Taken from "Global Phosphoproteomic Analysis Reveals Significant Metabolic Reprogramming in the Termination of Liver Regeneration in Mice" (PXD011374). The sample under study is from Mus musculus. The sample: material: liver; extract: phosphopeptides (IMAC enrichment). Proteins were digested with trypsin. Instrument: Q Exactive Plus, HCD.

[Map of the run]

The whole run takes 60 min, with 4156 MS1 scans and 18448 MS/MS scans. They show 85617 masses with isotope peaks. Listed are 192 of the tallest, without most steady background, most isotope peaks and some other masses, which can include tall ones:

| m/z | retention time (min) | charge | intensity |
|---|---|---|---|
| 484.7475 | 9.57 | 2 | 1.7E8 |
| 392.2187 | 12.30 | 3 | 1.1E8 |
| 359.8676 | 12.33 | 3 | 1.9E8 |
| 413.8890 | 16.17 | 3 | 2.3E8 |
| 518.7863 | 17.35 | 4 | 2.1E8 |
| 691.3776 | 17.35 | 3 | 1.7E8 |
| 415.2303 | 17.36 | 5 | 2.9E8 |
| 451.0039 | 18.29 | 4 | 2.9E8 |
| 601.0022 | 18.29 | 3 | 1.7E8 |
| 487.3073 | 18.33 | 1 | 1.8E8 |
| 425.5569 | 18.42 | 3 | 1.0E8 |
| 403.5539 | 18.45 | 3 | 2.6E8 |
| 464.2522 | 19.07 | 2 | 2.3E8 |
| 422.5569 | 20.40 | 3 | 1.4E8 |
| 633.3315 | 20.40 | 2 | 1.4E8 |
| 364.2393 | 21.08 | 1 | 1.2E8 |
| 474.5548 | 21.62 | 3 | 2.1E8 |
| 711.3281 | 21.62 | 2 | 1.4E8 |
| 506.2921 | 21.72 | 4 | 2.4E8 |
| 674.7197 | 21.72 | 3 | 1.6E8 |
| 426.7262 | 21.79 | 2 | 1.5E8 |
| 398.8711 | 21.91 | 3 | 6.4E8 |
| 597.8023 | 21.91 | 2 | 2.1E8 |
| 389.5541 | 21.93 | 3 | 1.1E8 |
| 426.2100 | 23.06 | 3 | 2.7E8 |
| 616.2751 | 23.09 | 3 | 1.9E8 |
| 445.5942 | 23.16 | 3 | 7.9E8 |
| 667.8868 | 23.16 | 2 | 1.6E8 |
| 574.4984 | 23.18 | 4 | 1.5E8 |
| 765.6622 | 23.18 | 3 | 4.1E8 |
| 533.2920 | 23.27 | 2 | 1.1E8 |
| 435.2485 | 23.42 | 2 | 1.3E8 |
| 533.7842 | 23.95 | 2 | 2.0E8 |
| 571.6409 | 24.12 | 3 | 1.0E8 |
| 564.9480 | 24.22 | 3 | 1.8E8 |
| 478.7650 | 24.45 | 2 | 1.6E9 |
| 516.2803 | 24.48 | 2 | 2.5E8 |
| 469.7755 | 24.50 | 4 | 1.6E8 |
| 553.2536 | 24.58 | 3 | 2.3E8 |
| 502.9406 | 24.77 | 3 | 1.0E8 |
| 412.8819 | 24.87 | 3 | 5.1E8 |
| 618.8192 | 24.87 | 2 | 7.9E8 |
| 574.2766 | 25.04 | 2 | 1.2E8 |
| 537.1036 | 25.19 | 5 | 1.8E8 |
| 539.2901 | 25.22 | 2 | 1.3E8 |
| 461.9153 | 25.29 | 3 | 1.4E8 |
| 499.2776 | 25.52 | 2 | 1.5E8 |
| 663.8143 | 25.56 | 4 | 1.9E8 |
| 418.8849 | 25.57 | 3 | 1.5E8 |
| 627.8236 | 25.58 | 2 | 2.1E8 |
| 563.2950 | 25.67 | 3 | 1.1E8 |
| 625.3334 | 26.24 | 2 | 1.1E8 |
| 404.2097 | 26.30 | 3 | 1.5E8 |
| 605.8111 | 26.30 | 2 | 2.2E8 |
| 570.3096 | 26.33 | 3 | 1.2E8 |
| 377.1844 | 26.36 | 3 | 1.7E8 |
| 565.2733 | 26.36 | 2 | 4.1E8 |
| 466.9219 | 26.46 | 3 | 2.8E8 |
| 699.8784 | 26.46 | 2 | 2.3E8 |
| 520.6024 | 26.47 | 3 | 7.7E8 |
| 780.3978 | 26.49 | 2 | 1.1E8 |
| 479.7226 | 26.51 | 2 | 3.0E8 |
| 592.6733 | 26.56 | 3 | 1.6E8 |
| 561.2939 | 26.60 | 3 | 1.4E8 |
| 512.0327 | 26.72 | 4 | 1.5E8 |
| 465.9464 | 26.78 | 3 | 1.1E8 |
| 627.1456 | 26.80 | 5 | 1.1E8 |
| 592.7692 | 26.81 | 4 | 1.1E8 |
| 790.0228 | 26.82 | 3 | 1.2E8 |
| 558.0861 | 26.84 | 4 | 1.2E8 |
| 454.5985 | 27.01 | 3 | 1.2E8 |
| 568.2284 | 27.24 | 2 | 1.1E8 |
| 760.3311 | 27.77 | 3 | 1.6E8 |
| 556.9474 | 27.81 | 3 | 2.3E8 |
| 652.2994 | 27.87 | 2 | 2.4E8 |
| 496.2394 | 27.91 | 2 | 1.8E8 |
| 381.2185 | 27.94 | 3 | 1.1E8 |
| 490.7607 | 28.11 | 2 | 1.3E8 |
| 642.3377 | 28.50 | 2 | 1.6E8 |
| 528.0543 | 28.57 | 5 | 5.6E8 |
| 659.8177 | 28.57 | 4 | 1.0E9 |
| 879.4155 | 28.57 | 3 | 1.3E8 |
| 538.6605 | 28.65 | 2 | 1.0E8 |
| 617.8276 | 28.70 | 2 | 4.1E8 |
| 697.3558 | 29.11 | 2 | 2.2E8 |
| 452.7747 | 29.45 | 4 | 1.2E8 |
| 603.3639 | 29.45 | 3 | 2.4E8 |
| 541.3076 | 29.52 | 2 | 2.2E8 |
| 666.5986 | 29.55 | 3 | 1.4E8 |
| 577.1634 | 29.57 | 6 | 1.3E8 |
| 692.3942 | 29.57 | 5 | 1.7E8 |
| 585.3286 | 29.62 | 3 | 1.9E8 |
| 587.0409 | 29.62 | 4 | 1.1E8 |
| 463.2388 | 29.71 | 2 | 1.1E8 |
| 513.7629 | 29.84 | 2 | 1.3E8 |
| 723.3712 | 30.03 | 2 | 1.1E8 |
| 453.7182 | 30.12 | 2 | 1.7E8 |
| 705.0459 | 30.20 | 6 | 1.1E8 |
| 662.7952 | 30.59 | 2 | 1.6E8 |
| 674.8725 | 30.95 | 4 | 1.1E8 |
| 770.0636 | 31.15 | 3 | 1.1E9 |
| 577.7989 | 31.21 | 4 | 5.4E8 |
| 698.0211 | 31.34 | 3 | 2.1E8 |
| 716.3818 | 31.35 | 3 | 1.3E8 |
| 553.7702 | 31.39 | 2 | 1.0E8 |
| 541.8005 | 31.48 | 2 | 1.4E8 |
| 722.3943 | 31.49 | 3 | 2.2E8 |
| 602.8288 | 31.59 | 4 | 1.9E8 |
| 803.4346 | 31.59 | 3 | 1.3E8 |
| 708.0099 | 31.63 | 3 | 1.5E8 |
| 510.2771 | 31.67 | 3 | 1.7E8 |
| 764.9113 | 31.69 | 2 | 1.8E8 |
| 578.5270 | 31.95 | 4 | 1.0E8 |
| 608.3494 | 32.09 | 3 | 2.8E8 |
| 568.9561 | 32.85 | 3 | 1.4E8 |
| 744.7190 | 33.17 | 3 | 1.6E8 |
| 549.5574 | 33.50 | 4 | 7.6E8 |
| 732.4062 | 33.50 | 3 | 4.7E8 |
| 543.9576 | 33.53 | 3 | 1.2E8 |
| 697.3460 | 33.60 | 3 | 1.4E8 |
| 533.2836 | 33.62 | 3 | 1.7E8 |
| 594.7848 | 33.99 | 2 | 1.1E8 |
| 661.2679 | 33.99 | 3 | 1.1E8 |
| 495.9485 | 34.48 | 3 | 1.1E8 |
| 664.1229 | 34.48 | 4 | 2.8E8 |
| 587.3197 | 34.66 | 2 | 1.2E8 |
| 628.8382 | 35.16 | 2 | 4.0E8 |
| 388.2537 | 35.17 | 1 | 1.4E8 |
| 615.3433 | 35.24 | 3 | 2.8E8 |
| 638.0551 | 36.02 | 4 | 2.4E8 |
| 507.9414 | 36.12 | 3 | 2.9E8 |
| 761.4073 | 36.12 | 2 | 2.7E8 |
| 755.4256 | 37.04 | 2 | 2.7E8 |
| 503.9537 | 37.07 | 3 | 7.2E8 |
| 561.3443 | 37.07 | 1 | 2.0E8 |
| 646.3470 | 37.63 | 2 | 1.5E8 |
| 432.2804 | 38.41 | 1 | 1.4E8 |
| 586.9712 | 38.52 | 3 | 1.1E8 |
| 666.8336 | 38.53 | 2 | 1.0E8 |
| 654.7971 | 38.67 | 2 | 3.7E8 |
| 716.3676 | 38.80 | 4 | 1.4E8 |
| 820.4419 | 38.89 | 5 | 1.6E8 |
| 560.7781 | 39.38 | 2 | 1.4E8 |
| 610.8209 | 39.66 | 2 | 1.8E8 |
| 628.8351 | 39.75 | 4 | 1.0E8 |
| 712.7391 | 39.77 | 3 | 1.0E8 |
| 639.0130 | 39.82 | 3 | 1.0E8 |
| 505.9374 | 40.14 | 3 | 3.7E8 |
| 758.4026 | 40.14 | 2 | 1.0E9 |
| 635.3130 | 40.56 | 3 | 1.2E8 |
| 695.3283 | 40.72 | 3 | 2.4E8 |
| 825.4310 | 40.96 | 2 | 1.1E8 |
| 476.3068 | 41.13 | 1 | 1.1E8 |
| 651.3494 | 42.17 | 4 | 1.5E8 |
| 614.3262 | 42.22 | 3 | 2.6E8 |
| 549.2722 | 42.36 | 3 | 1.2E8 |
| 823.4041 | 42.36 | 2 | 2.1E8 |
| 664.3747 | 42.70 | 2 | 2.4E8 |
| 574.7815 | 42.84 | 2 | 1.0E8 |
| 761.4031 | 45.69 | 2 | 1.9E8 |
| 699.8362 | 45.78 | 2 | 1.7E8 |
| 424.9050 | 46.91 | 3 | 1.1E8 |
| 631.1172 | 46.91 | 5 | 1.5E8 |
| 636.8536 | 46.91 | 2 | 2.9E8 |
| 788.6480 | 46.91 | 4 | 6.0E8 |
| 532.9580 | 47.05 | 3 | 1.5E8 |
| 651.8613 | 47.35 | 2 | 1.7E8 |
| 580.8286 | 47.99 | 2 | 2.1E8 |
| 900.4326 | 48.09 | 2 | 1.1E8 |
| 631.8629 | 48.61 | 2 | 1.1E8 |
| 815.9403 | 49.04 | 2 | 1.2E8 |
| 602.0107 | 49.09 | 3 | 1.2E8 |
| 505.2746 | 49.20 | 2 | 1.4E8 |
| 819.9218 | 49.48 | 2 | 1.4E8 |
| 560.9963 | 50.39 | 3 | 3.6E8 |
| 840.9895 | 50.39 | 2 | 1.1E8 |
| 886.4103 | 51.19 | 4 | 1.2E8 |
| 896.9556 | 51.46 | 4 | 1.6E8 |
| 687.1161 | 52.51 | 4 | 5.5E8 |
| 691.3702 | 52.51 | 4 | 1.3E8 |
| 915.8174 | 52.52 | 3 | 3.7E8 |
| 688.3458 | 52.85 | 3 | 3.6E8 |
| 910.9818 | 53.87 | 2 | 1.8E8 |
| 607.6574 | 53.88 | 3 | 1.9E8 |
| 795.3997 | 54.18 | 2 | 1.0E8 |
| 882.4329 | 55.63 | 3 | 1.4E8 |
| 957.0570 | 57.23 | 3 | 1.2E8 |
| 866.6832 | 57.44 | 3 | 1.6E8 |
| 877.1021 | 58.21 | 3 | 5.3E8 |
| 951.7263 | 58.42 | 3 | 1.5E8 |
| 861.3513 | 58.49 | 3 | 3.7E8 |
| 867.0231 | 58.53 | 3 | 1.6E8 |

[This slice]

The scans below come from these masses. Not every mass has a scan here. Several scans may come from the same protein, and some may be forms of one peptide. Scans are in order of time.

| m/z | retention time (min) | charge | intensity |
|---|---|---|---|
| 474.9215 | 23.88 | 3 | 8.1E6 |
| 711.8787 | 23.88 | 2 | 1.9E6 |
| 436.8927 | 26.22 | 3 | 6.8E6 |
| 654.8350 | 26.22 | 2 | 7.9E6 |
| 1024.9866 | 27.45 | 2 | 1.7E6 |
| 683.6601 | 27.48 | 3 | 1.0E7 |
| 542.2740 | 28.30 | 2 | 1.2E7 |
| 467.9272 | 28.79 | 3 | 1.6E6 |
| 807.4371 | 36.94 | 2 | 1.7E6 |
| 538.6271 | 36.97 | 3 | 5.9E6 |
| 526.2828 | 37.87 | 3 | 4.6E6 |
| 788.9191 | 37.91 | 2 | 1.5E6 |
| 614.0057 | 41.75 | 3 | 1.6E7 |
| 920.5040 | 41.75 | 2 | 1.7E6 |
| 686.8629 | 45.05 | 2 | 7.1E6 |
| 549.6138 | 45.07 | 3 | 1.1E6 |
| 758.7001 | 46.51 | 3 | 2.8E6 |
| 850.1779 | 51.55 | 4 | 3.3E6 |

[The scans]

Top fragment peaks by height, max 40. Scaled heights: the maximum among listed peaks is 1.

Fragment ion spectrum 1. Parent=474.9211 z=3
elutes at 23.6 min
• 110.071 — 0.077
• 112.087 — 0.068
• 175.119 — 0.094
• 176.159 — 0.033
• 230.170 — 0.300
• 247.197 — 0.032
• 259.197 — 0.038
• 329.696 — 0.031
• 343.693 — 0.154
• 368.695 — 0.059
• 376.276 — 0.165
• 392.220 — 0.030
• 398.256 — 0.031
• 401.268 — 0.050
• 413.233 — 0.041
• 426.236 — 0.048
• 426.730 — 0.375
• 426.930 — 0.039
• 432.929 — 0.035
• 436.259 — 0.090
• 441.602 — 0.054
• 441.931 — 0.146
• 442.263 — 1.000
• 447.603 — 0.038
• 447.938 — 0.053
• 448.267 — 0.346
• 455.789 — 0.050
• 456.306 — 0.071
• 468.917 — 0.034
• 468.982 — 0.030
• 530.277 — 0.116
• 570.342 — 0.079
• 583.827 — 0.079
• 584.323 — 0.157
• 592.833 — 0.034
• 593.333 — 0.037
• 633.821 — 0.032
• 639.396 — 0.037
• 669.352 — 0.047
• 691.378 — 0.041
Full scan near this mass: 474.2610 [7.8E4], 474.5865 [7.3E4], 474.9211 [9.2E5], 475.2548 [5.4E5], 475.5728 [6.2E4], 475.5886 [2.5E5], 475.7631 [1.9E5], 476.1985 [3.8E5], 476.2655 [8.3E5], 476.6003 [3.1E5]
Candidate sequences:
  [+229.1629]-GAGDRPS[+79.9663]PK[+229.1629] - near certain
From: ATPase family AAA domain-containing protein 3A (Atad3a, Q925I1)
Annotated peaks:
• 110.071 — 0.077 ?
• 112.087 — 0.068 immonium R-NH3
• 175.119 — 0.094 ?
• 176.159 — 0.033 ?
• 230.170 — 0.300 whole tag
• 247.197 — 0.032 ?
• 259.197 — 0.038 a1+
• 329.696 — 0.031 ?
• 343.693 — 0.154 b5++
• 368.695 — 0.059 ?
• 376.276 — 0.165 y1+
• 392.220 — 0.030 b6++
• 398.256 — 0.031 y5-H3PO4++
• 401.268 — 0.050 ?
• 413.233 — 0.041 ?
• 426.236 — 0.048 ?
• 426.730 — 0.375 b7-H3PO4++
• 426.930 — 0.039 ?
• 432.929 — 0.035 ?
• 436.259 — 0.090 ?
• 441.602 — 0.054 ?
• 441.931 — 0.146 ?
• 442.263 — 1.000 prec-H3PO4+++
• 447.603 — 0.038 ?
• 447.938 — 0.053 ?
• 448.267 — 0.346 ?
• 455.789 — 0.050 ?
• 456.306 — 0.071 y2-NH3+
• 468.917 — 0.034 prec-H2O+++
• 468.982 — 0.030 ?
• 530.277 — 0.116 b4+
• 570.342 — 0.079 ?
• 583.827 — 0.079 ?
• 584.323 — 0.157 ?
• 592.833 — 0.034 ?
• 593.333 — 0.037 ?
• 633.821 — 0.032 ?
• 639.396 — 0.037 y4-H3PO4+
• 669.352 — 0.047 b5-NH3+
• 691.378 — 0.041 ?

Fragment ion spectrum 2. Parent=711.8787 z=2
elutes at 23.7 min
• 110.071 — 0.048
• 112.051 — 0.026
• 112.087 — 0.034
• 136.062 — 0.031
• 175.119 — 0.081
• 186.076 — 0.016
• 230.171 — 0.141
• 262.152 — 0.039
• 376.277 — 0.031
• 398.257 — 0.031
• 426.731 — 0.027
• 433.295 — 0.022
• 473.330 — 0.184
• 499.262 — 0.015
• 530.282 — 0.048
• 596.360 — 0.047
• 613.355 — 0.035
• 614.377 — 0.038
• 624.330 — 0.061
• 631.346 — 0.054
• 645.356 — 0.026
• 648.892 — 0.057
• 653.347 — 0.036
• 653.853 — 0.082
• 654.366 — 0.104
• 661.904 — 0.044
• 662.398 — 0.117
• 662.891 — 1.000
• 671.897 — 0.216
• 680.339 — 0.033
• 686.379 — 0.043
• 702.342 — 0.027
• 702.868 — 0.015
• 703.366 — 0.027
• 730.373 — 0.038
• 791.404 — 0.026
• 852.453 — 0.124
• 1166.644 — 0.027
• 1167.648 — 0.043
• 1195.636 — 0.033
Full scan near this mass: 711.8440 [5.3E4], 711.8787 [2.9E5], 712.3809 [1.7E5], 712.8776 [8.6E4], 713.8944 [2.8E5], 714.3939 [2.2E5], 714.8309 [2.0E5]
Candidate sequences:
  [+229.1629]-GAGDRPS[+79.9663]PK[+229.1629] - near certain
From: ATPase family AAA domain-containing protein 3A (Atad3a, Q925I1)
Annotated peaks:
• 110.071 — 0.048 ?
• 112.051 — 0.026 ?
• 112.087 — 0.034 immonium R-NH3
• 136.062 — 0.031 ?
• 175.119 — 0.081 ?
• 186.076 — 0.016 ?
• 230.171 — 0.141 whole tag
• 262.152 — 0.039 ?
• 376.277 — 0.031 y1+
• 398.257 — 0.031 y5-H3PO4++
• 426.731 — 0.027 b7-H3PO4++
• 433.295 — 0.022 ?
• 473.330 — 0.184 y2+
• 499.262 — 0.015 ?
• 530.282 — 0.048 b4+
• 596.360 — 0.047 ?
• 613.355 — 0.035 ?
• 614.377 — 0.038 ?
• 624.330 — 0.061 ?
• 631.346 — 0.054 ?
• 645.356 — 0.026 ?
• 648.892 — 0.057 ?
• 653.347 — 0.036 ?
• 653.853 — 0.082 ?
• 654.366 — 0.104 ?
• 661.904 — 0.044 ?
• 662.398 — 0.117 ?
• 662.891 — 1.000 prec-H3PO4++
• 671.897 — 0.216 ?
• 680.339 — 0.033 ?
• 686.379 — 0.043 b5+
• 702.342 — 0.027 ?
• 702.868 — 0.015 prec-H2O++
• 703.366 — 0.027 prec-NH3++
• 730.373 — 0.038 ?
• 791.404 — 0.026 ?
• 852.453 — 0.124 b7-H3PO4+
• 1166.644 — 0.027 ?
• 1167.648 — 0.043 ?
• 1195.636 — 0.033 ?

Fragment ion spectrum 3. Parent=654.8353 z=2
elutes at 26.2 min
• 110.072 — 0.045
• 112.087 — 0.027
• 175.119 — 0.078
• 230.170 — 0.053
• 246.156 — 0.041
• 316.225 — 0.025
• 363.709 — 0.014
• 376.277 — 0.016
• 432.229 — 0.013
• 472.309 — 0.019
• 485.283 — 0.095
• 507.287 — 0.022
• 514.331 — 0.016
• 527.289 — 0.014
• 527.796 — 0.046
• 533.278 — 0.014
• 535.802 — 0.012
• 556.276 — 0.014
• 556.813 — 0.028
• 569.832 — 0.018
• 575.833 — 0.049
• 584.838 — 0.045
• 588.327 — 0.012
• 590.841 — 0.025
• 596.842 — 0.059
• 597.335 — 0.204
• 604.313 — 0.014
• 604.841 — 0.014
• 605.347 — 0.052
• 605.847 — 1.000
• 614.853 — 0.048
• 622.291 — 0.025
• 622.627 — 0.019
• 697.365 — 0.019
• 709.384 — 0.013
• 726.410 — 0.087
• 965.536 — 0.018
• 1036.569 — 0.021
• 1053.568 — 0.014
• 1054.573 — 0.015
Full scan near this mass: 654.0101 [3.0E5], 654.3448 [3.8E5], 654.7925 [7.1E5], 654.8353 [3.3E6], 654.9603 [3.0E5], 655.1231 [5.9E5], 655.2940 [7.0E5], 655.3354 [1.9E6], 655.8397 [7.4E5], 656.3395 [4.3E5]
Candidate sequences:
  [+229.1629]-QRPDLGS[+79.9663]AR - near certain
From: DNA replication licensing factor MCM4 (Mcm4, P49717)
Annotated peaks:
• 110.072 — 0.045 ?
• 112.087 — 0.027 immonium R-NH3
• 175.119 — 0.078 y1+
• 230.170 — 0.053 whole tag
• 246.156 — 0.041 y2+
• 316.225 — 0.025 ?
• 363.709 — 0.014 b4++
• 376.277 — 0.016 ?
• 432.229 — 0.013 ?
• 472.309 — 0.019 ?
• 485.283 — 0.095 y5-H3PO4+
• 507.287 — 0.022 ?
• 514.331 — 0.016 b2+
• 527.289 — 0.014 ?
• 527.796 — 0.046 ?
• 533.278 — 0.014 ?
• 535.802 — 0.012 ?
• 556.276 — 0.014 ?
• 556.813 — 0.028 ?
• 569.832 — 0.018 ?
• 575.833 — 0.049 ?
• 584.838 — 0.045 ?
• 588.327 — 0.012 ?
• 590.841 — 0.025 ?
• 596.842 — 0.059 ?
• 597.335 — 0.204 ?
• 604.313 — 0.014 ?
• 604.841 — 0.014 ?
• 605.347 — 0.052 ?
• 605.847 — 1.000 prec-H3PO4++
• 614.853 — 0.048 ?
• 622.291 — 0.025 ?
• 622.627 — 0.019 ?
• 697.365 — 0.019 y7-H3PO4+
• 709.384 — 0.013 b4-NH3+
• 726.410 — 0.087 b4+
• 965.536 — 0.018 b7-H3PO4+
• 1036.569 — 0.021 b8-H3PO4+
• 1053.568 — 0.014 ?
• 1054.573 — 0.015 ?

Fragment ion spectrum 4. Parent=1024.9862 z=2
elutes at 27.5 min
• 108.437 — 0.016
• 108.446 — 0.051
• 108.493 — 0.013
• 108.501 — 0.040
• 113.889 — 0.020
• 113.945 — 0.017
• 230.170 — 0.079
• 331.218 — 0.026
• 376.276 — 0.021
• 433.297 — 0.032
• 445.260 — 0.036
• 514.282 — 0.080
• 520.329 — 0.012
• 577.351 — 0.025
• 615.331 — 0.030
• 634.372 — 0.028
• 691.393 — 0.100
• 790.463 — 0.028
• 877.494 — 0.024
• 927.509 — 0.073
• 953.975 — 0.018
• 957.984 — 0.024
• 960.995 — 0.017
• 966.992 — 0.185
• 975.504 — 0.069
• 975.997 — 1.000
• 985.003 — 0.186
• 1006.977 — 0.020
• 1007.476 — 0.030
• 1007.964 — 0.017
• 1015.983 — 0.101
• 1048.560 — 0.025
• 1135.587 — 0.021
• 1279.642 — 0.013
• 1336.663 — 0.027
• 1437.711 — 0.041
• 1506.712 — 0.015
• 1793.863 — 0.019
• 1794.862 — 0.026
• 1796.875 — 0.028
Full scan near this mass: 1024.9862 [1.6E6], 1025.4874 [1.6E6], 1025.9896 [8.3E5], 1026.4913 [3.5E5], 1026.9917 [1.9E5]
Candidate sequences:
  [+229.1629]-TNS[+79.9663]TGGSSGNSVGGGSGK[+229.1629] - near certain
From: ELKS/Rab6-interacting/CAST family member 1 (Erc1, Q99MI1)
Annotated peaks:
• 108.437 — 0.016 ?
• 108.446 — 0.051 ?
• 108.493 — 0.013 ?
• 108.501 — 0.040 ?
• 113.889 — 0.020 ?
• 113.945 — 0.017 ?
• 230.170 — 0.079 whole tag
• 331.218 — 0.026 b1+
• 376.276 — 0.021 y1+
• 433.297 — 0.032 y2+
• 445.260 — 0.036 b2+
• 514.282 — 0.080 b3-H3PO4+
• 520.329 — 0.012 y3+
• 577.351 — 0.025 y4+
• 615.331 — 0.030 b4-H3PO4+
• 634.372 — 0.028 y5+
• 691.393 — 0.100 y6+
• 790.463 — 0.028 y7+
• 877.494 — 0.024 y8+
• 927.509 — 0.073 ?
• 953.975 — 0.018 ?
• 957.984 — 0.024 ?
• 960.995 — 0.017 ?
• 966.992 — 0.185 ?
• 975.504 — 0.069 ?
• 975.997 — 1.000 prec-H3PO4++
• 985.003 — 0.186 ?
• 1006.977 — 0.020 ?
• 1007.476 — 0.030 ?
• 1007.964 — 0.017 ?
• 1015.983 — 0.101 prec-H2O++
• 1048.560 — 0.025 y10+
• 1135.587 — 0.021 y11+
• 1279.642 — 0.013 y13+
• 1336.663 — 0.027 y14+
• 1437.711 — 0.041 y15+
• 1506.712 — 0.015 ?
• 1793.863 — 0.019 ?
• 1794.862 — 0.026 ?
• 1796.875 — 0.028 ?

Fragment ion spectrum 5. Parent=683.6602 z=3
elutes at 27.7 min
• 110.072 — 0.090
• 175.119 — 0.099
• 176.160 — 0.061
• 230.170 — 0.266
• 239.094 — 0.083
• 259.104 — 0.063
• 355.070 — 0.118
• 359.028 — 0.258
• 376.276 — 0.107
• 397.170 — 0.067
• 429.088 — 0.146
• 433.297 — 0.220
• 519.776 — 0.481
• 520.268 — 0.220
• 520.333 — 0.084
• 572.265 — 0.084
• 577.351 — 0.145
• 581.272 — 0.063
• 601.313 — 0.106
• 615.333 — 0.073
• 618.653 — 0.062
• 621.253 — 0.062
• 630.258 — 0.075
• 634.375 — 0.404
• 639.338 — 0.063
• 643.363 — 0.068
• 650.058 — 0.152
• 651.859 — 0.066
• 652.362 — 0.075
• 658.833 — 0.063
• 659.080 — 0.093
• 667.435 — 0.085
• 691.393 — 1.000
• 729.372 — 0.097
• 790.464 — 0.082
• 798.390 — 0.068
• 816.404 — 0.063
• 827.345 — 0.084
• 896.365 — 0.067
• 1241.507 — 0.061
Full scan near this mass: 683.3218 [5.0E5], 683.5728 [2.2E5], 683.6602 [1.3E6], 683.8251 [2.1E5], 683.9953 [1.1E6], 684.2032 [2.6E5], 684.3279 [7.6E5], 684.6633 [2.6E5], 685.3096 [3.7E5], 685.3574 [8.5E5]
Candidate sequences:
  [+229.1629]-TNS[+79.9663]TGGSSGNSVGGGSGK[+229.1629] - toss-up
  [+229.1629]-TNST[+79.9663]GGSSGNSVGGGSGK[+229.1629] - long shot
  [+229.1629]-T[+79.9663]NSTGGSSGNSVGGGSGK[+229.1629] - long shot
The site of the modification is ambiguous.
From: ELKS/Rab6-interacting/CAST family member 1 (Erc1, Q99MI1)
Annotated peaks (best match):
• 110.072 — 0.090 ?
• 175.119 — 0.099 ?
• 176.160 — 0.061 ?
• 230.170 — 0.266 whole tag
• 239.094 — 0.083 ?
• 259.104 — 0.063 internal-SGN
• 355.070 — 0.118 ?
• 359.028 — 0.258 ?
• 376.276 — 0.107 y1+
• 397.170 — 0.067 ?
• 429.088 — 0.146 ?
• 433.297 — 0.220 y2+
• 519.776 — 0.481 ?
• 520.268 — 0.220 ?
• 520.333 — 0.084 y3+
• 572.265 — 0.084 ?
• 577.351 — 0.145 y4+
• 581.272 — 0.063 ?
• 601.313 — 0.106 ?
• 615.333 — 0.073 b4-H3PO4+
• 618.653 — 0.062 ?
• 621.253 — 0.062 ?
• 630.258 — 0.075 ?
• 634.375 — 0.404 y5+
• 639.338 — 0.063 ?
• 643.363 — 0.068 ?
• 650.058 — 0.152 ?
• 651.859 — 0.066 ?
• 652.362 — 0.075 ?
• 658.833 — 0.063 ?
• 659.080 — 0.093 ?
• 667.435 — 0.085 ?
• 691.393 — 1.000 y6+
• 729.372 — 0.097 b6-H3PO4+
• 790.464 — 0.082 y7+
• 798.390 — 0.068 ?
• 816.404 — 0.063 b7-H3PO4+
• 827.345 — 0.084 b6+
• 896.365 — 0.067 b7-H2O+
• 1241.507 — 0.061 b11-H2O+

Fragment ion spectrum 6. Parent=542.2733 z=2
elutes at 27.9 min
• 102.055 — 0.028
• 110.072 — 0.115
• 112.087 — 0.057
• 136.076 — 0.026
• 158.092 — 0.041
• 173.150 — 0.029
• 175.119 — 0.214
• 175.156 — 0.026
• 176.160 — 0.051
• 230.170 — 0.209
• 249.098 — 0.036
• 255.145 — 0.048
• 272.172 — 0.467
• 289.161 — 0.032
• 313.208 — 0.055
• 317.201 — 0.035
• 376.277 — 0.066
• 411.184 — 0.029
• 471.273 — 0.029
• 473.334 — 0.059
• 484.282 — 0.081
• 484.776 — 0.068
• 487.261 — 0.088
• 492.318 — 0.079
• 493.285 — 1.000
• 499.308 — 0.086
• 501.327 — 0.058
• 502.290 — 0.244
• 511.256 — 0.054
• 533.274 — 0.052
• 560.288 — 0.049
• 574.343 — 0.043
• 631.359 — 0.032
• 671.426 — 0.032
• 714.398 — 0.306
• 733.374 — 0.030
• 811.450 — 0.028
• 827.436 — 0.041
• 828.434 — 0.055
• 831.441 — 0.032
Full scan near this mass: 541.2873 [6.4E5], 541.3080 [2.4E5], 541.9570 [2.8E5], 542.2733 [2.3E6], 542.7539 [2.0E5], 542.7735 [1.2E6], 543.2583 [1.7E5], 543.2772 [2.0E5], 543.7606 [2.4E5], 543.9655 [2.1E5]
Candidate sequences:
  [+229.1629]-SSGLGT[+79.9663]PR - near certain
From: Pleckstrin homology domain-containing family G member 3 (Plekhg3, Q4VAC9)
Annotated peaks:
• 102.055 — 0.028 ?
• 110.072 — 0.115 ?
• 112.087 — 0.057 immonium R-NH3
• 136.076 — 0.026 ?
• 158.092 — 0.041 y1-NH3+
• 173.150 — 0.029 ?
• 175.119 — 0.214 y1+
• 175.156 — 0.026 ?
• 176.160 — 0.051 ?
• 230.170 — 0.209 whole tag
• 249.098 — 0.036 ?
• 255.145 — 0.048 y2-NH3+
• 272.172 — 0.467 y2+
• 289.161 — 0.032 ?
• 313.208 — 0.055 ?
• 317.201 — 0.035 b1+
• 376.277 — 0.066 ?
• 411.184 — 0.029 ?
• 471.273 — 0.029 ?
• 473.334 — 0.059 ?
• 484.282 — 0.081 ?
• 484.776 — 0.068 ?
• 487.261 — 0.088 ?
• 492.318 — 0.079 ?
• 493.285 — 1.000 prec-H3PO4++
• 499.308 — 0.086 ?
• 501.327 — 0.058 ?
• 502.290 — 0.244 ?
• 511.256 — 0.054 ?
• 533.274 — 0.052 prec-H2O++
• 560.288 — 0.049 ?
• 574.343 — 0.043 b4+
• 631.359 — 0.032 b5+
• 671.426 — 0.032 ?
• 714.398 — 0.306 b6-H3PO4+
• 733.374 — 0.030 ?
• 811.450 — 0.028 b7-H3PO4+
• 827.436 — 0.041 ?
• 828.434 — 0.055 ?
• 831.441 — 0.032 ?

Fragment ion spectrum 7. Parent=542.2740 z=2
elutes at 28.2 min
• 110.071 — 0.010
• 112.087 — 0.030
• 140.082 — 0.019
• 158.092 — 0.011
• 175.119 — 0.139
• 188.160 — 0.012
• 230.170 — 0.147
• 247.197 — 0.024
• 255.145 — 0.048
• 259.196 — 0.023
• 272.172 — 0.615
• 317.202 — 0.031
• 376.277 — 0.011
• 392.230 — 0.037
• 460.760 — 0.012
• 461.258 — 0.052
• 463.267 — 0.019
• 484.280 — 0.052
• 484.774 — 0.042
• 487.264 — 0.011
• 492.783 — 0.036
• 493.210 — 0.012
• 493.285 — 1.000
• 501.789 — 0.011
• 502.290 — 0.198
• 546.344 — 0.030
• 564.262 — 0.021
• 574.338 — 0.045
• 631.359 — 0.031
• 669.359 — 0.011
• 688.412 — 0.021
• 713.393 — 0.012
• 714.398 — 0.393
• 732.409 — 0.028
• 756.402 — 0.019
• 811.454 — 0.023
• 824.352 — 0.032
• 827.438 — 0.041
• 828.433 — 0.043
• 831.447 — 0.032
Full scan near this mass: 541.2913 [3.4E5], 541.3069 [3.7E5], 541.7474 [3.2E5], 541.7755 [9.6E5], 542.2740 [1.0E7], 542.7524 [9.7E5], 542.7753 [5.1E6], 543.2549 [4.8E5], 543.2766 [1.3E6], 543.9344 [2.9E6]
Same precursor as scan 6 and at about the same time. Shared peaks include scan 6's b1+, b4+, b5+, y1+ and y2+.
Candidate sequences:
  [+229.1629]-SSGLGT[+79.9663]PR - near certain
From: Pleckstrin homology domain-containing family G member 3 (Plekhg3, Q4VAC9)
Annotated peaks:
• 110.071 — 0.010 ?
• 112.087 — 0.030 immonium R-NH3
• 140.082 — 0.019 ?
• 158.092 — 0.011 y1-NH3+
• 175.119 — 0.139 y1+
• 188.160 — 0.012 ?
• 230.170 — 0.147 whole tag
• 247.197 — 0.024 ?
• 255.145 — 0.048 y2-NH3+
• 259.196 — 0.023 ?
• 272.172 — 0.615 y2+
• 317.202 — 0.031 b1+
• 376.277 — 0.011 ?
• 392.230 — 0.037 ?
• 460.760 — 0.012 ?
• 461.258 — 0.052 b3+
• 463.267 — 0.019 ?
• 484.280 — 0.052 ?
• 484.774 — 0.042 ?
• 487.264 — 0.011 ?
• 492.783 — 0.036 ?
• 493.210 — 0.012 ?
• 493.285 — 1.000 prec-H3PO4++
• 501.789 — 0.011 ?
• 502.290 — 0.198 ?
• 546.344 — 0.030 a4+
• 564.262 — 0.021 ?
• 574.338 — 0.045 b4+
• 631.359 — 0.031 b5+
• 669.359 — 0.011 ?
• 688.412 — 0.021 ?
• 713.393 — 0.012 ?
• 714.398 — 0.393 b6-H3PO4+
• 732.409 — 0.028 ?
• 756.402 — 0.019 ?
• 811.454 — 0.023 b7-H3PO4+
• 824.352 — 0.032 ?
• 827.438 — 0.041 ?
• 828.433 — 0.043 ?
• 831.447 — 0.032 ?

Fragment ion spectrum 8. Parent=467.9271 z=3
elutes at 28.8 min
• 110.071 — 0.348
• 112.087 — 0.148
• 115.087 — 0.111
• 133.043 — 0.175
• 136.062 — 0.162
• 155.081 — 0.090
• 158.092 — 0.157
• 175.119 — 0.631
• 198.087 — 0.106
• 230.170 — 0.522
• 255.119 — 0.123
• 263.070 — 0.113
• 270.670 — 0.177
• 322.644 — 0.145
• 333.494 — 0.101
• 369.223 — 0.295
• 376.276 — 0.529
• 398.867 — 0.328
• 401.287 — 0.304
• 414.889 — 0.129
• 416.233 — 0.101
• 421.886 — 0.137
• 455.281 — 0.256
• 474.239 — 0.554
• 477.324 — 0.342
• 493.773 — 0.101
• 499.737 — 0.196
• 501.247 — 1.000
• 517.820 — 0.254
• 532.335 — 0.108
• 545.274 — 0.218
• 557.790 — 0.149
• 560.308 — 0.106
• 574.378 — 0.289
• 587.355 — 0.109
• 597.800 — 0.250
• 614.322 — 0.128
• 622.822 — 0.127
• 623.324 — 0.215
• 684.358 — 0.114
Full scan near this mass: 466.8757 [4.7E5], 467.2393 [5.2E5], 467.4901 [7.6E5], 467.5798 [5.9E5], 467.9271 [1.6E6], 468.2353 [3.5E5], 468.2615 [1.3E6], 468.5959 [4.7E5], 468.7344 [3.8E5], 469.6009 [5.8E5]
Candidate sequences:
  [+229.1629]-ADRENADIIR - near certain
From: ATPase family AAA domain-containing protein 3A (Atad3a, Q925I1)
Annotated peaks:
• 110.071 — 0.348 ?
• 112.087 — 0.148 immonium R-NH3
• 115.087 — 0.111 ?
• 133.043 — 0.175 ?
• 136.062 — 0.162 ?
• 155.081 — 0.090 ?
• 158.092 — 0.157 y1-NH3+
• 175.119 — 0.631 y1+
• 198.087 — 0.106 ?
• 230.170 — 0.522 whole tag
• 255.119 — 0.123 ?
• 263.070 — 0.113 ?
• 270.670 — 0.177 ?
• 322.644 — 0.145 ?
• 333.494 — 0.101 ?
• 369.223 — 0.295 ?
• 376.276 — 0.529 ?
• 398.867 — 0.328 ?
• 401.287 — 0.304 y3+
• 414.889 — 0.129 ?
• 416.233 — 0.101 b2+
• 421.886 — 0.137 ?
• 455.281 — 0.256 ?
• 474.239 — 0.554 ?
• 477.324 — 0.342 ?
• 493.773 — 0.101 y8++
• 499.737 — 0.196 ?
• 501.247 — 1.000 b7++
• 517.820 — 0.254 ?
• 532.335 — 0.108 ?
• 545.274 — 0.218 ?
• 557.790 — 0.149 b8++
• 560.308 — 0.106 ?
• 574.378 — 0.289 ?
• 587.355 — 0.109 y5+
• 597.800 — 0.250 ?
• 614.322 — 0.128 ?
• 622.822 — 0.127 ?
• 623.324 — 0.215 ?
• 684.358 — 0.114 b4-NH3+

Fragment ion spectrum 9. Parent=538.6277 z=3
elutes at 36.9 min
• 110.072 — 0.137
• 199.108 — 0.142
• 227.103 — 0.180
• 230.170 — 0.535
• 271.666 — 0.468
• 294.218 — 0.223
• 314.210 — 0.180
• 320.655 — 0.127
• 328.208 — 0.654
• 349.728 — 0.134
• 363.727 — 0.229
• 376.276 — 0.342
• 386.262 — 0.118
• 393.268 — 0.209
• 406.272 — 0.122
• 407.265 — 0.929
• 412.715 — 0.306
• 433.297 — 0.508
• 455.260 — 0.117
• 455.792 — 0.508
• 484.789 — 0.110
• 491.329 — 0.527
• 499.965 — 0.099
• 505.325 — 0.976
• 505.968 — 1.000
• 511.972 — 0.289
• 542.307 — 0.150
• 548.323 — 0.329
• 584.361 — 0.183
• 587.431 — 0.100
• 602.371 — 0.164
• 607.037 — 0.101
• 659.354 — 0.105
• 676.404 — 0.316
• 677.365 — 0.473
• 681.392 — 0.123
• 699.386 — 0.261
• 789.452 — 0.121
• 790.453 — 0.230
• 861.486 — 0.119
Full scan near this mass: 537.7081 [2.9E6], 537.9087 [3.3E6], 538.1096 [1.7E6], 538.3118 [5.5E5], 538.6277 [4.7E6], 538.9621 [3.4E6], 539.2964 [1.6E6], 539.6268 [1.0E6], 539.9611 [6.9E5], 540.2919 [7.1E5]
Candidate sequences:
  [+229.1629]-RSS[+79.9663]LAIEDGK[+229.1629] - likely
  [+229.1629]-RS[+79.9663]SLAIEDGK[+229.1629] - long shot
The site of the modification is ambiguous.
From: Pleckstrin homology domain-containing family G member 3 (Plekhg3, Q4VAC9)
Annotated peaks (best match):
• 110.072 — 0.137 ?
• 199.108 — 0.142 ?
• 227.103 — 0.180 ?
• 230.170 — 0.535 whole tag
• 271.666 — 0.468 b3-H3PO4++
• 294.218 — 0.223 ?
• 314.210 — 0.180 ?
• 320.655 — 0.127 b3++
• 328.208 — 0.654 b4-H3PO4++
• 349.728 — 0.134 ?
• 363.727 — 0.229 b5-H3PO4++
• 376.276 — 0.342 y1+
• 386.262 — 0.118 ?
• 393.268 — 0.209 ?
• 406.272 — 0.122 ?
• 407.265 — 0.929 ?
• 412.715 — 0.306 b5++
• 433.297 — 0.508 y2+
• 455.260 — 0.117 ?
• 455.792 — 0.508 ?
• 484.789 — 0.110 b7-H3PO4++
• 491.329 — 0.527 ?
• 499.965 — 0.099 ?
• 505.325 — 0.976 ?
• 505.968 — 1.000 prec-H3PO4+++
• 511.972 — 0.289 ?
• 542.307 — 0.150 b8-H3PO4++
• 548.323 — 0.329 y3+
• 584.361 — 0.183 ?
• 587.431 — 0.100 ?
• 602.371 — 0.164 ?
• 607.037 — 0.101 ?
• 659.354 — 0.105 y4-H2O+
• 676.404 — 0.316 ?
• 677.365 — 0.473 y4+
• 681.392 — 0.123 ?
• 699.386 — 0.261 ?
• 789.452 — 0.121 ?
• 790.453 — 0.230 y5+
• 861.486 — 0.119 y6+

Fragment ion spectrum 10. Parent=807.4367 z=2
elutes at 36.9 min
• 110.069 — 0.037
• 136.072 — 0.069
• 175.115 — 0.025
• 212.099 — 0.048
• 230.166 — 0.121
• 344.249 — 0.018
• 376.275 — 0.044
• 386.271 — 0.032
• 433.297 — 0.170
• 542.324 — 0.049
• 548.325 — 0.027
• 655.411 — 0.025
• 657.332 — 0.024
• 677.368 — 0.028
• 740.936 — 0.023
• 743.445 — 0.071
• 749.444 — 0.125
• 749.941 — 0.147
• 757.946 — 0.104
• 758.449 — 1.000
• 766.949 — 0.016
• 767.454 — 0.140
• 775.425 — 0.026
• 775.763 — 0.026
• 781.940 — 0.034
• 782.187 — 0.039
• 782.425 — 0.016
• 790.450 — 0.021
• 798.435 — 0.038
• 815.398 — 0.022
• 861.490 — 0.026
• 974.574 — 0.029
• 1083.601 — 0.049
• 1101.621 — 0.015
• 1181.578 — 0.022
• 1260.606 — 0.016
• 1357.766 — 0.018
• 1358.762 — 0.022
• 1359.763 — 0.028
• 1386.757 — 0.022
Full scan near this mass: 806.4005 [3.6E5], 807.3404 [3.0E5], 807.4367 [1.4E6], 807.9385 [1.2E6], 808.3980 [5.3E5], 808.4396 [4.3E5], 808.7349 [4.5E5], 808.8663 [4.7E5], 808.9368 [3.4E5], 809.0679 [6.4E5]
Candidate sequences:
  [+229.1629]-RSS[+79.9663]LAIEDGK[+229.1629] - toss-up
  [+229.1629]-RS[+79.9663]SLAIEDGK[+229.1629] - toss-up
The site of the modification is ambiguous.
From: Pleckstrin homology domain-containing family G member 3 (Plekhg3, Q4VAC9)
Annotated peaks (best match):
• 110.069 — 0.037 ?
• 136.072 — 0.069 ?
• 175.115 — 0.025 ?
• 212.099 — 0.048 ?
• 230.166 — 0.121 ?
• 344.249 — 0.018 ?
• 376.275 — 0.044 y1+
• 386.271 — 0.032 b1+
• 433.297 — 0.170 y2+
• 542.324 — 0.049 b3-H3PO4+
• 548.325 — 0.027 y3+
• 655.411 — 0.025 b4-H3PO4+
• 657.332 — 0.024 ?
• 677.368 — 0.028 y4+
• 740.936 — 0.023 ?
• 743.445 — 0.071 ?
• 749.444 — 0.125 ?
• 749.941 — 0.147 ?
• 757.946 — 0.104 ?
• 758.449 — 1.000 prec-H3PO4++
• 766.949 — 0.016 ?
• 767.454 — 0.140 ?
• 775.425 — 0.026 ?
• 775.763 — 0.026 ?
• 781.940 — 0.034 ?
• 782.187 — 0.039 ?
• 782.425 — 0.016 ?
• 790.450 — 0.021 y5+
• 798.435 — 0.038 prec-H2O++
• 815.398 — 0.022 ?
• 861.490 — 0.026 y6+
• 974.574 — 0.029 y7+
• 1083.601 — 0.049 b8-H3PO4+
• 1101.621 — 0.015 ?
• 1181.578 — 0.022 b8+
• 1260.606 — 0.016 ?
• 1357.766 — 0.018 ?
• 1358.762 — 0.022 ?
• 1359.763 — 0.028 ?
• 1386.757 — 0.022 ?

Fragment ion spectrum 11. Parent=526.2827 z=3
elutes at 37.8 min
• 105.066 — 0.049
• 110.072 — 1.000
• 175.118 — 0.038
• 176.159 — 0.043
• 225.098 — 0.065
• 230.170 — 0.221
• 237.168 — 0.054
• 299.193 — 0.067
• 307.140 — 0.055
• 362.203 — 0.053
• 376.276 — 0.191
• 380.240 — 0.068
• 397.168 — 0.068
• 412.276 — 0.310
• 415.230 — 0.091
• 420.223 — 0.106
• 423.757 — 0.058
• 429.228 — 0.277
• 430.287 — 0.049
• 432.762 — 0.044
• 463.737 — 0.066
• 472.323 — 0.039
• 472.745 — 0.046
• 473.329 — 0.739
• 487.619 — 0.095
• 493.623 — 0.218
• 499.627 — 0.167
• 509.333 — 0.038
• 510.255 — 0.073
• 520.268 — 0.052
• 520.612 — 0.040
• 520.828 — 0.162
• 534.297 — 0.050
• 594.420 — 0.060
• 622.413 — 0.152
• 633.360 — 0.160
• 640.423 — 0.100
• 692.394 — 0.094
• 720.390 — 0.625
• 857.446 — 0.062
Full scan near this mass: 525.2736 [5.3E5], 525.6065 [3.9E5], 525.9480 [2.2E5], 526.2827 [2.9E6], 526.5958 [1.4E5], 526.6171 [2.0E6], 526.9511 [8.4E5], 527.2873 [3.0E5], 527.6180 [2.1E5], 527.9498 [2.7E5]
Candidate sequences:
  [+229.1629]-S[+79.9663]IPIHSC[+57.0215]PK[+229.1629] - near certain
From: Optineurin (Optn, Q8K3K8)
Annotated peaks:
• 105.066 — 0.049 ?
• 110.072 — 1.000 immonium H
• 175.118 — 0.038 ?
• 176.159 — 0.043 ?
• 225.098 — 0.065 internal-HS
• 230.170 — 0.221 whole tag
• 237.168 — 0.054 y2++
• 299.193 — 0.067 ?
• 307.140 — 0.055 ?
• 362.203 — 0.053 ?
• 376.276 — 0.191 y1+
• 380.240 — 0.068 b5-H3PO4++
• 397.168 — 0.068 b1+
• 412.276 — 0.310 b2-H3PO4+
• 415.230 — 0.091 ?
• 420.223 — 0.106 b5-H2O++
• 423.757 — 0.058 b6-H3PO4++
• 429.228 — 0.277 b5++
• 430.287 — 0.049 ?
• 432.762 — 0.044 ?
• 463.737 — 0.066 b6-H2O++
• 472.323 — 0.039 ?
• 472.745 — 0.046 b6++
• 473.329 — 0.739 y2+
• 487.619 — 0.095 ?
• 493.623 — 0.218 prec-H3PO4+++
• 499.627 — 0.167 ?
• 509.333 — 0.038 b3-H3PO4+
• 510.255 — 0.073 b2+
• 520.268 — 0.052 ?
• 520.612 — 0.040 prec-NH3+++
• 520.828 — 0.162 ?
• 534.297 — 0.050 y7++
• 594.420 — 0.060 ?
• 622.413 — 0.152 b4-H3PO4+
• 633.360 — 0.160 y3+
• 640.423 — 0.100 ?
• 692.394 — 0.094 a4+
• 720.390 — 0.625 b4+
• 857.446 — 0.062 b5+

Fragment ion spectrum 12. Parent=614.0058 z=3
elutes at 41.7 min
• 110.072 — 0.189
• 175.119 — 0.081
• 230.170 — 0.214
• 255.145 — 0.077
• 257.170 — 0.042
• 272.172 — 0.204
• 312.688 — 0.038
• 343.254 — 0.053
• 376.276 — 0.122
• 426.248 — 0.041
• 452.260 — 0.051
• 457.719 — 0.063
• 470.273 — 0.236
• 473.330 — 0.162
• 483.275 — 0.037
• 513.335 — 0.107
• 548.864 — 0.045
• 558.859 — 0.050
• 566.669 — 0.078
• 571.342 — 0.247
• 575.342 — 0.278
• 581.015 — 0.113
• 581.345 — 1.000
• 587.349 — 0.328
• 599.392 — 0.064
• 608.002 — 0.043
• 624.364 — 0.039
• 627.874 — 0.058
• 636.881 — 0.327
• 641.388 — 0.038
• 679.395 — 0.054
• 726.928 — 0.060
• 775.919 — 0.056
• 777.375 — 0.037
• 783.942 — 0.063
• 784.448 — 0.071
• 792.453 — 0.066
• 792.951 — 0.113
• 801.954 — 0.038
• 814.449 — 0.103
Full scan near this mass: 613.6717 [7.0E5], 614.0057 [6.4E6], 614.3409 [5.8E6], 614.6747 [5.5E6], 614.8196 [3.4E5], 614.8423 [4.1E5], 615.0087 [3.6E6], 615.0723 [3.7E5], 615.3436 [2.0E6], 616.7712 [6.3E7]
Candidate sequences:
  [+229.1629]-LSSLEK[+229.1629]SS[+79.9663]PTPR - likely
  [+229.1629]-LSSLEK[+229.1629]S[+79.9663]SPTPR - long shot
The site of the modification is ambiguous.
From: Elongation factor 1-delta (Eef1d, P57776)
Annotated peaks (best match):
• 110.072 — 0.189 ?
• 175.119 — 0.081 y1+
• 230.170 — 0.214 whole tag
• 255.145 — 0.077 y2-NH3+
• 257.170 — 0.042 ?
• 272.172 — 0.204 y2+
• 312.688 — 0.038 ?
• 343.254 — 0.053 b1+
• 376.276 — 0.122 ?
• 426.248 — 0.041 ?
• 452.260 — 0.051 y4-H2O+
• 457.719 — 0.063 ?
• 470.273 — 0.236 y4+
• 473.330 — 0.162 ?
• 483.275 — 0.037 ?
• 513.335 — 0.107 ?
• 548.864 — 0.045 ?
• 558.859 — 0.050 b6++
• 566.669 — 0.078 ?
• 571.342 — 0.247 ?
• 575.342 — 0.278 ?
• 581.015 — 0.113 ?
• 581.345 — 1.000 prec-H3PO4+++
• 587.349 — 0.328 ?
• 599.392 — 0.064 ?
• 608.002 — 0.043 prec-H2O+++
• 624.364 — 0.039 ?
• 627.874 — 0.058 ?
• 636.881 — 0.327 b8-H3PO4++
• 641.388 — 0.038 ?
• 679.395 — 0.054 ?
• 726.928 — 0.060 ?
• 775.919 — 0.056 b10-H2O++
• 777.375 — 0.037 ?
• 783.942 — 0.063 ?
• 784.448 — 0.071 ?
• 792.453 — 0.066 ?
• 792.951 — 0.113 ?
• 801.954 — 0.038 ?
• 814.449 — 0.103 ?

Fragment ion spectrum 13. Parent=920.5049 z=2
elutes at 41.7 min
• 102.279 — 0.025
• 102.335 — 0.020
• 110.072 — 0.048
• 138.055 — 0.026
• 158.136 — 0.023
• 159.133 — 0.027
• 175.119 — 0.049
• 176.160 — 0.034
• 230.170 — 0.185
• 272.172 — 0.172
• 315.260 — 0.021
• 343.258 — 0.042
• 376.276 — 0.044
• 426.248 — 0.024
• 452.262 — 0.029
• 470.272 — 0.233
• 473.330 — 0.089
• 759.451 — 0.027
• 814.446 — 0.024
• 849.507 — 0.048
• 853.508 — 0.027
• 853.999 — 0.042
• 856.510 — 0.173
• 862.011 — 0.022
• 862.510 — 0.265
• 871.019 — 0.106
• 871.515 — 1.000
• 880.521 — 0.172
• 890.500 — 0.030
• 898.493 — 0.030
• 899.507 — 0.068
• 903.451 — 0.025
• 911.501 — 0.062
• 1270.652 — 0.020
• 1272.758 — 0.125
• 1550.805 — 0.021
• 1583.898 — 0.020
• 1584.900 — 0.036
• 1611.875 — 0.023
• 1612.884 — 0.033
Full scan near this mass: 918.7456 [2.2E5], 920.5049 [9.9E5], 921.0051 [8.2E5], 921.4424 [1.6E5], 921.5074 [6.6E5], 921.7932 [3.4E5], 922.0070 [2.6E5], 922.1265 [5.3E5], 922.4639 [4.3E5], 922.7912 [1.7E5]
Candidate sequences:
  [+229.1629]-LSSLEK[+229.1629]SS[+79.9663]PTPR - very likely
From: Elongation factor 1-delta (Eef1d, P57776)
Annotated peaks:
• 102.279 — 0.025 ?
• 102.335 — 0.020 ?
• 110.072 — 0.048 ?
• 138.055 — 0.026 ?
• 158.136 — 0.023 ?
• 159.133 — 0.027 ?
• 175.119 — 0.049 y1+
• 176.160 — 0.034 ?
• 230.170 — 0.185 whole tag
• 272.172 — 0.172 y2+
• 315.260 — 0.021 a1+
• 343.258 — 0.042 b1+
• 376.276 — 0.044 ?
• 426.248 — 0.024 ?
• 452.262 — 0.029 y4-H2O+
• 470.272 — 0.233 y4+
• 473.330 — 0.089 ?
• 759.451 — 0.027 b5+
• 814.446 — 0.024 ?
• 849.507 — 0.048 ?
• 853.508 — 0.027 ?
• 853.999 — 0.042 ?
• 856.510 — 0.173 ?
• 862.011 — 0.022 ?
• 862.510 — 0.265 ?
• 871.019 — 0.106 ?
• 871.515 — 1.000 prec-H3PO4++
• 880.521 — 0.172 ?
• 890.500 — 0.030 ?
• 898.493 — 0.030 ?
• 899.507 — 0.068 ?
• 903.451 — 0.025 ?
• 911.501 — 0.062 prec-H2O++
• 1270.652 — 0.020 ?
• 1272.758 — 0.125 b8-H3PO4+
• 1550.805 — 0.021 ?
• 1583.898 — 0.020 ?
• 1584.900 — 0.036 ?
• 1611.875 — 0.023 ?
• 1612.884 — 0.033 ?

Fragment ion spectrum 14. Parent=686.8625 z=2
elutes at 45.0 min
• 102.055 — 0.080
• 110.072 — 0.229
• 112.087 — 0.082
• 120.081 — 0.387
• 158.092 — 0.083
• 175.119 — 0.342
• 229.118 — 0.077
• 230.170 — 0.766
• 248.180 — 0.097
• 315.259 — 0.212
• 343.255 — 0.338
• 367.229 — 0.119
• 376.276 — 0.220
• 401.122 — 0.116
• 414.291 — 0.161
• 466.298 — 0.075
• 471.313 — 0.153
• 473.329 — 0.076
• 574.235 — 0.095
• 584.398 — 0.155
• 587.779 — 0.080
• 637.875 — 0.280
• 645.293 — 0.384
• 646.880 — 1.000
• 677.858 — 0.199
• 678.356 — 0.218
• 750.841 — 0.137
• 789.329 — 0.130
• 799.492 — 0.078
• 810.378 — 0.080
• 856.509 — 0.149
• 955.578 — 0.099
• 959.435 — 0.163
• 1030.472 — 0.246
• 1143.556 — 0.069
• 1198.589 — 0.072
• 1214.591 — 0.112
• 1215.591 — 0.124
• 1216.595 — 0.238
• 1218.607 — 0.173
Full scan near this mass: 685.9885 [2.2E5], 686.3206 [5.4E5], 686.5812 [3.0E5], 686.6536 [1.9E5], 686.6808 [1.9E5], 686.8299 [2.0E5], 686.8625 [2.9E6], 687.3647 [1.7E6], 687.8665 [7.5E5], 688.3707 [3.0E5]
Candidate sequences:
  [+229.1629]-LAGISQGVY[+79.9663]R - near certain
From: Acyl-CoA dehydrogenase family member 11 (Acad11, Q80XL6)
Annotated peaks:
• 102.055 — 0.080 ?
• 110.072 — 0.229 ?
• 112.087 — 0.082 immonium R-NH3
• 120.081 — 0.387 ?
• 158.092 — 0.083 y1-NH3+
• 175.119 — 0.342 y1+
• 229.118 — 0.077 ?
• 230.170 — 0.766 whole tag
• 248.180 — 0.097 ?
• 315.259 — 0.212 a1+
• 343.255 — 0.338 b1+
• 367.229 — 0.119 ?
• 376.276 — 0.220 ?
• 401.122 — 0.116 y2-NH3+
• 414.291 — 0.161 b2+
• 466.298 — 0.075 ?
• 471.313 — 0.153 b3+
• 473.329 — 0.076 ?
• 574.235 — 0.095 y4+
• 584.398 — 0.155 b4+
• 587.779 — 0.080 ?
• 637.875 — 0.280 prec-H3PO4++
• 645.293 — 0.384 ?
• 646.880 — 1.000 ?
• 677.858 — 0.199 prec-H2O++
• 678.356 — 0.218 prec-NH3++
• 750.841 — 0.137 ?
• 789.329 — 0.130 y6+
• 799.492 — 0.078 b6+
• 810.378 — 0.080 ?
• 856.509 — 0.149 b7+
• 955.578 — 0.099 b8+
• 959.435 — 0.163 y8+
• 1030.472 — 0.246 y9+
• 1143.556 — 0.069 ?
• 1198.589 — 0.072 ?
• 1214.591 — 0.112 ?
• 1215.591 — 0.124 ?
• 1216.595 — 0.238 ?
• 1218.607 — 0.173 ?

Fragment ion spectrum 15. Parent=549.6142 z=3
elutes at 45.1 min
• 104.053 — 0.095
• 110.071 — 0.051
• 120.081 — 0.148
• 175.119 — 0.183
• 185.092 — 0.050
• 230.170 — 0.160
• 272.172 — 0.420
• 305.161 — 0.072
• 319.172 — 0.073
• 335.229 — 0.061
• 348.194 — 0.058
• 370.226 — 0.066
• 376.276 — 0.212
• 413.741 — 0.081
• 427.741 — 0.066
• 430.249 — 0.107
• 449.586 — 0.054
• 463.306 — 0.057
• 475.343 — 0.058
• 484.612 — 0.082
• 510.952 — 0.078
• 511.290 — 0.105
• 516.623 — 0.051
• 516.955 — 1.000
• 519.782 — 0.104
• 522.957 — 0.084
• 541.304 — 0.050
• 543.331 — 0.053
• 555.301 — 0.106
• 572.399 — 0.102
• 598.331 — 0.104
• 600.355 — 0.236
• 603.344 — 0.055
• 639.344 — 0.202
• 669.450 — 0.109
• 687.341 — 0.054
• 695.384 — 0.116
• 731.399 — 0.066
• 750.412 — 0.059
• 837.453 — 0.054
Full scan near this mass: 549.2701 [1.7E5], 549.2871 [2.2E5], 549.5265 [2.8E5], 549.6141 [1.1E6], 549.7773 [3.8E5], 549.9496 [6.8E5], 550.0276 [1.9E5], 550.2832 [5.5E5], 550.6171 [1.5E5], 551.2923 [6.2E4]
Candidate sequences:
  [+229.1629]-RFSFSPSAVS[+79.9663]PR - near certain
From: Pleckstrin homology domain-containing family G member 3 (Plekhg3, Q4VAC9)
Annotated peaks:
• 104.053 — 0.095 ?
• 110.071 — 0.051 ?
• 120.081 — 0.148 immonium F
• 175.119 — 0.183 y1+
• 185.092 — 0.050 internal-SP
• 230.170 — 0.160 whole tag
• 272.172 — 0.420 y2+
• 305.161 — 0.072 ?
• 319.172 — 0.073 ?
• 335.229 — 0.061 ?
• 348.194 — 0.058 y7-H3PO4++
• 370.226 — 0.066 ?
• 376.276 — 0.212 ?
• 413.741 — 0.081 ?
• 427.741 — 0.066 b5++
• 430.249 — 0.107 ?
• 449.586 — 0.054 ?
• 463.306 — 0.057 ?
• 475.343 — 0.058 ?
• 484.612 — 0.082 ?
• 510.952 — 0.078 ?
• 511.290 — 0.105 ?
• 516.623 — 0.051 ?
• 516.955 — 1.000 prec-H3PO4+++
• 519.782 — 0.104 b7++
• 522.957 — 0.084 ?
• 541.304 — 0.050 ?
• 543.331 — 0.053 ?
• 555.301 — 0.106 b8++
• 572.399 — 0.102 ?
• 598.331 — 0.104 y6-H3PO4+
• 600.355 — 0.236 ?
• 603.344 — 0.055 b3-NH3+
• 639.344 — 0.202 b10-H3PO4++
• 669.450 — 0.109 ?
• 687.341 — 0.054 ?
• 695.384 — 0.116 y7-H3PO4+
• 731.399 — 0.066 ?
• 750.412 — 0.059 b4-NH3+
• 837.453 — 0.054 b5-NH3+

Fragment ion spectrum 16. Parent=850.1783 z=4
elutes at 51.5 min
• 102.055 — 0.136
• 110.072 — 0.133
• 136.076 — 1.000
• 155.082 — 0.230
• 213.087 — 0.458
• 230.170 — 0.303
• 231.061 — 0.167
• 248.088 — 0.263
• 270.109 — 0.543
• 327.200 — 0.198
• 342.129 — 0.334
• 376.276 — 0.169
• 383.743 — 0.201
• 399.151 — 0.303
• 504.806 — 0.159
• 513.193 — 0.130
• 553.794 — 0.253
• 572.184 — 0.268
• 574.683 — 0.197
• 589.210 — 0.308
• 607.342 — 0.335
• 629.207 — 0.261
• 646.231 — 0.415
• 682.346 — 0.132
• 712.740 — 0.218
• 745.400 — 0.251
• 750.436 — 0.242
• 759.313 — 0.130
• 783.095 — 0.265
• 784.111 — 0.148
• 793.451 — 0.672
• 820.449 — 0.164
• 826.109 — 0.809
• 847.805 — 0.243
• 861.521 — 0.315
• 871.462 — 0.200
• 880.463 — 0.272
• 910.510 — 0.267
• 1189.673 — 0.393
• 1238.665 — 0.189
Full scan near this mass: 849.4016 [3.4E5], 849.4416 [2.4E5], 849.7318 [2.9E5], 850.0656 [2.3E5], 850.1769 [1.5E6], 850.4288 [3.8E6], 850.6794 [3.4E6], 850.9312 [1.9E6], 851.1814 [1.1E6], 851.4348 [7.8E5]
Candidate sequences:
  [+229.1629]-RTPS[+79.9663]LLEQEVK[+229.1629]PSTELEYLGPDEND - toss-up
  [+229.1629]-RT[+79.9663]PSLLEQEVK[+229.1629]PSTELEYLGPDEND - toss-up
The site of the modification is ambiguous.
From: Solute carrier family 2, facilitated glucose transporter member 4 (Slc2a4, P14142)
Annotated peaks (best match):
• 102.055 — 0.136 immonium E
• 110.072 — 0.133 ?
• 136.076 — 1.000 immonium Y
• 155.082 — 0.230 internal-GP
• 213.087 — 0.458 internal-PD
• 230.170 — 0.303 whole tag
• 231.061 — 0.167 y2-NH3+
• 248.088 — 0.263 y2+
• 270.109 — 0.543 internal-GPD
• 327.200 — 0.198 b4-H3PO4++
• 342.129 — 0.334 internal-PDE
• 376.276 — 0.169 ?
• 383.743 — 0.201 b5-H3PO4++
• 399.151 — 0.303 internal-GPDE
• 504.806 — 0.159 b7-H3PO4++
• 513.193 — 0.130 ?
• 553.794 — 0.253 b7++
• 572.184 — 0.268 y5-NH3+
• 574.683 — 0.197 ?
• 589.210 — 0.308 y5+
• 607.342 — 0.335 b11+++
• 629.207 — 0.261 y6-NH3+
• 646.231 — 0.415 y6+
• 682.346 — 0.132 b9++
• 712.740 — 0.218 ?
• 745.400 — 0.251 b15+++
• 750.436 — 0.242 ?
• 759.313 — 0.130 y7+
• 783.095 — 0.265 b16+++
• 784.111 — 0.148 ?
• 793.451 — 0.672 ?
• 820.449 — 0.164 ?
• 826.109 — 0.809 b17+++
• 847.805 — 0.243 ?
• 861.521 — 0.315 b11-H3PO4++
• 871.462 — 0.200 ?
• 880.463 — 0.272 b18+++
• 910.510 — 0.267 b11++
• 1189.673 — 0.393 b17-H3PO4++
• 1238.665 — 0.189 b17++

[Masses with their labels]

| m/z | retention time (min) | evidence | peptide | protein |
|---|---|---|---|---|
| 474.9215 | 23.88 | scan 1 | [+229.1629]-GAGDRPS[+79.9663]PK[+229.1629] | Atad3a |
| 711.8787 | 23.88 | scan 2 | [+229.1629]-GAGDRPS[+79.9663]PK[+229.1629] | Atad3a |
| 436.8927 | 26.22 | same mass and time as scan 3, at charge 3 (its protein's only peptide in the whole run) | [+229.1629]-QRPDLGS[+79.9663]AR | Mcm4 (rests on one peptide) |
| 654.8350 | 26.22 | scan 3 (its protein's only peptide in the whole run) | [+229.1629]-QRPDLGS[+79.9663]AR | Mcm4 (rests on one peptide) |
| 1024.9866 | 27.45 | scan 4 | [+229.1629]-TNS[+79.9663]TGGSSGNSVGGGSGK[+229.1629] | Erc1 |
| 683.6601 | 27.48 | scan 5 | [+229.1629]-TNS[+79.9663]TGGSSGNSVGGGSGK[+229.1629] (site uncertain) | Erc1 |
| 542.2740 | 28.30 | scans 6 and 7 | [+229.1629]-SSGLGT[+79.9663]PR | Plekhg3 |
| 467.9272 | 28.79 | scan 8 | [+229.1629]-ADRENADIIR | Atad3a |
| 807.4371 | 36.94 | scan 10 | [+229.1629]-RSS[+79.9663]LAIEDGK[+229.1629] (site uncertain) | Plekhg3 |
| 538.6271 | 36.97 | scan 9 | [+229.1629]-RSS[+79.9663]LAIEDGK[+229.1629] (site uncertain) | Plekhg3 |
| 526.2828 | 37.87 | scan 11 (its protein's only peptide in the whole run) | [+229.1629]-S[+79.9663]IPIHSC[+57.0215]PK[+229.1629] | Optn (rests on one peptide) |
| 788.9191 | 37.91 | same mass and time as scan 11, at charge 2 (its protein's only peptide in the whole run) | [+229.1629]-S[+79.9663]IPIHSC[+57.0215]PK[+229.1629] | Optn (rests on one peptide) |
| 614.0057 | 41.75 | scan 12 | [+229.1629]-LSSLEK[+229.1629]SS[+79.9663]PTPR (site uncertain) | Eef1d |
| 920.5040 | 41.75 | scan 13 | [+229.1629]-LSSLEK[+229.1629]SS[+79.9663]PTPR | Eef1d |
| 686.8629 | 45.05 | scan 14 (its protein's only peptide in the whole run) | [+229.1629]-LAGISQGVY[+79.9663]R | Acad11 (rests on one peptide) |
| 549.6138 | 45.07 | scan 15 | [+229.1629]-RFSFSPSAVS[+79.9663]PR | Plekhg3 |
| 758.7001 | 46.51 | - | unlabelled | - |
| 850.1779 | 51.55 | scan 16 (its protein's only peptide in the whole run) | [+229.1629]-RTPS[+79.9663]LLEQEVK[+229.1629]PSTELEYLGPDEND (site uncertain) | Slc2a4 (rests on one peptide) |

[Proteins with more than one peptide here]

- Scans 1, 2 and 8: 2 peptides of ATPase family AAA domain-containing protein 3A (Atad3a, Q925I1). These scans cover residues 35-43 and 198-207 of its 591 residues.
- Scans 6, 7, 9, 10 and 15: 3 peptides of Pleckstrin homology domain-containing family G member 3 (Plekhg3, Q4VAC9). These scans cover residues 735-752 and 1132-1143 of its 1341 residues.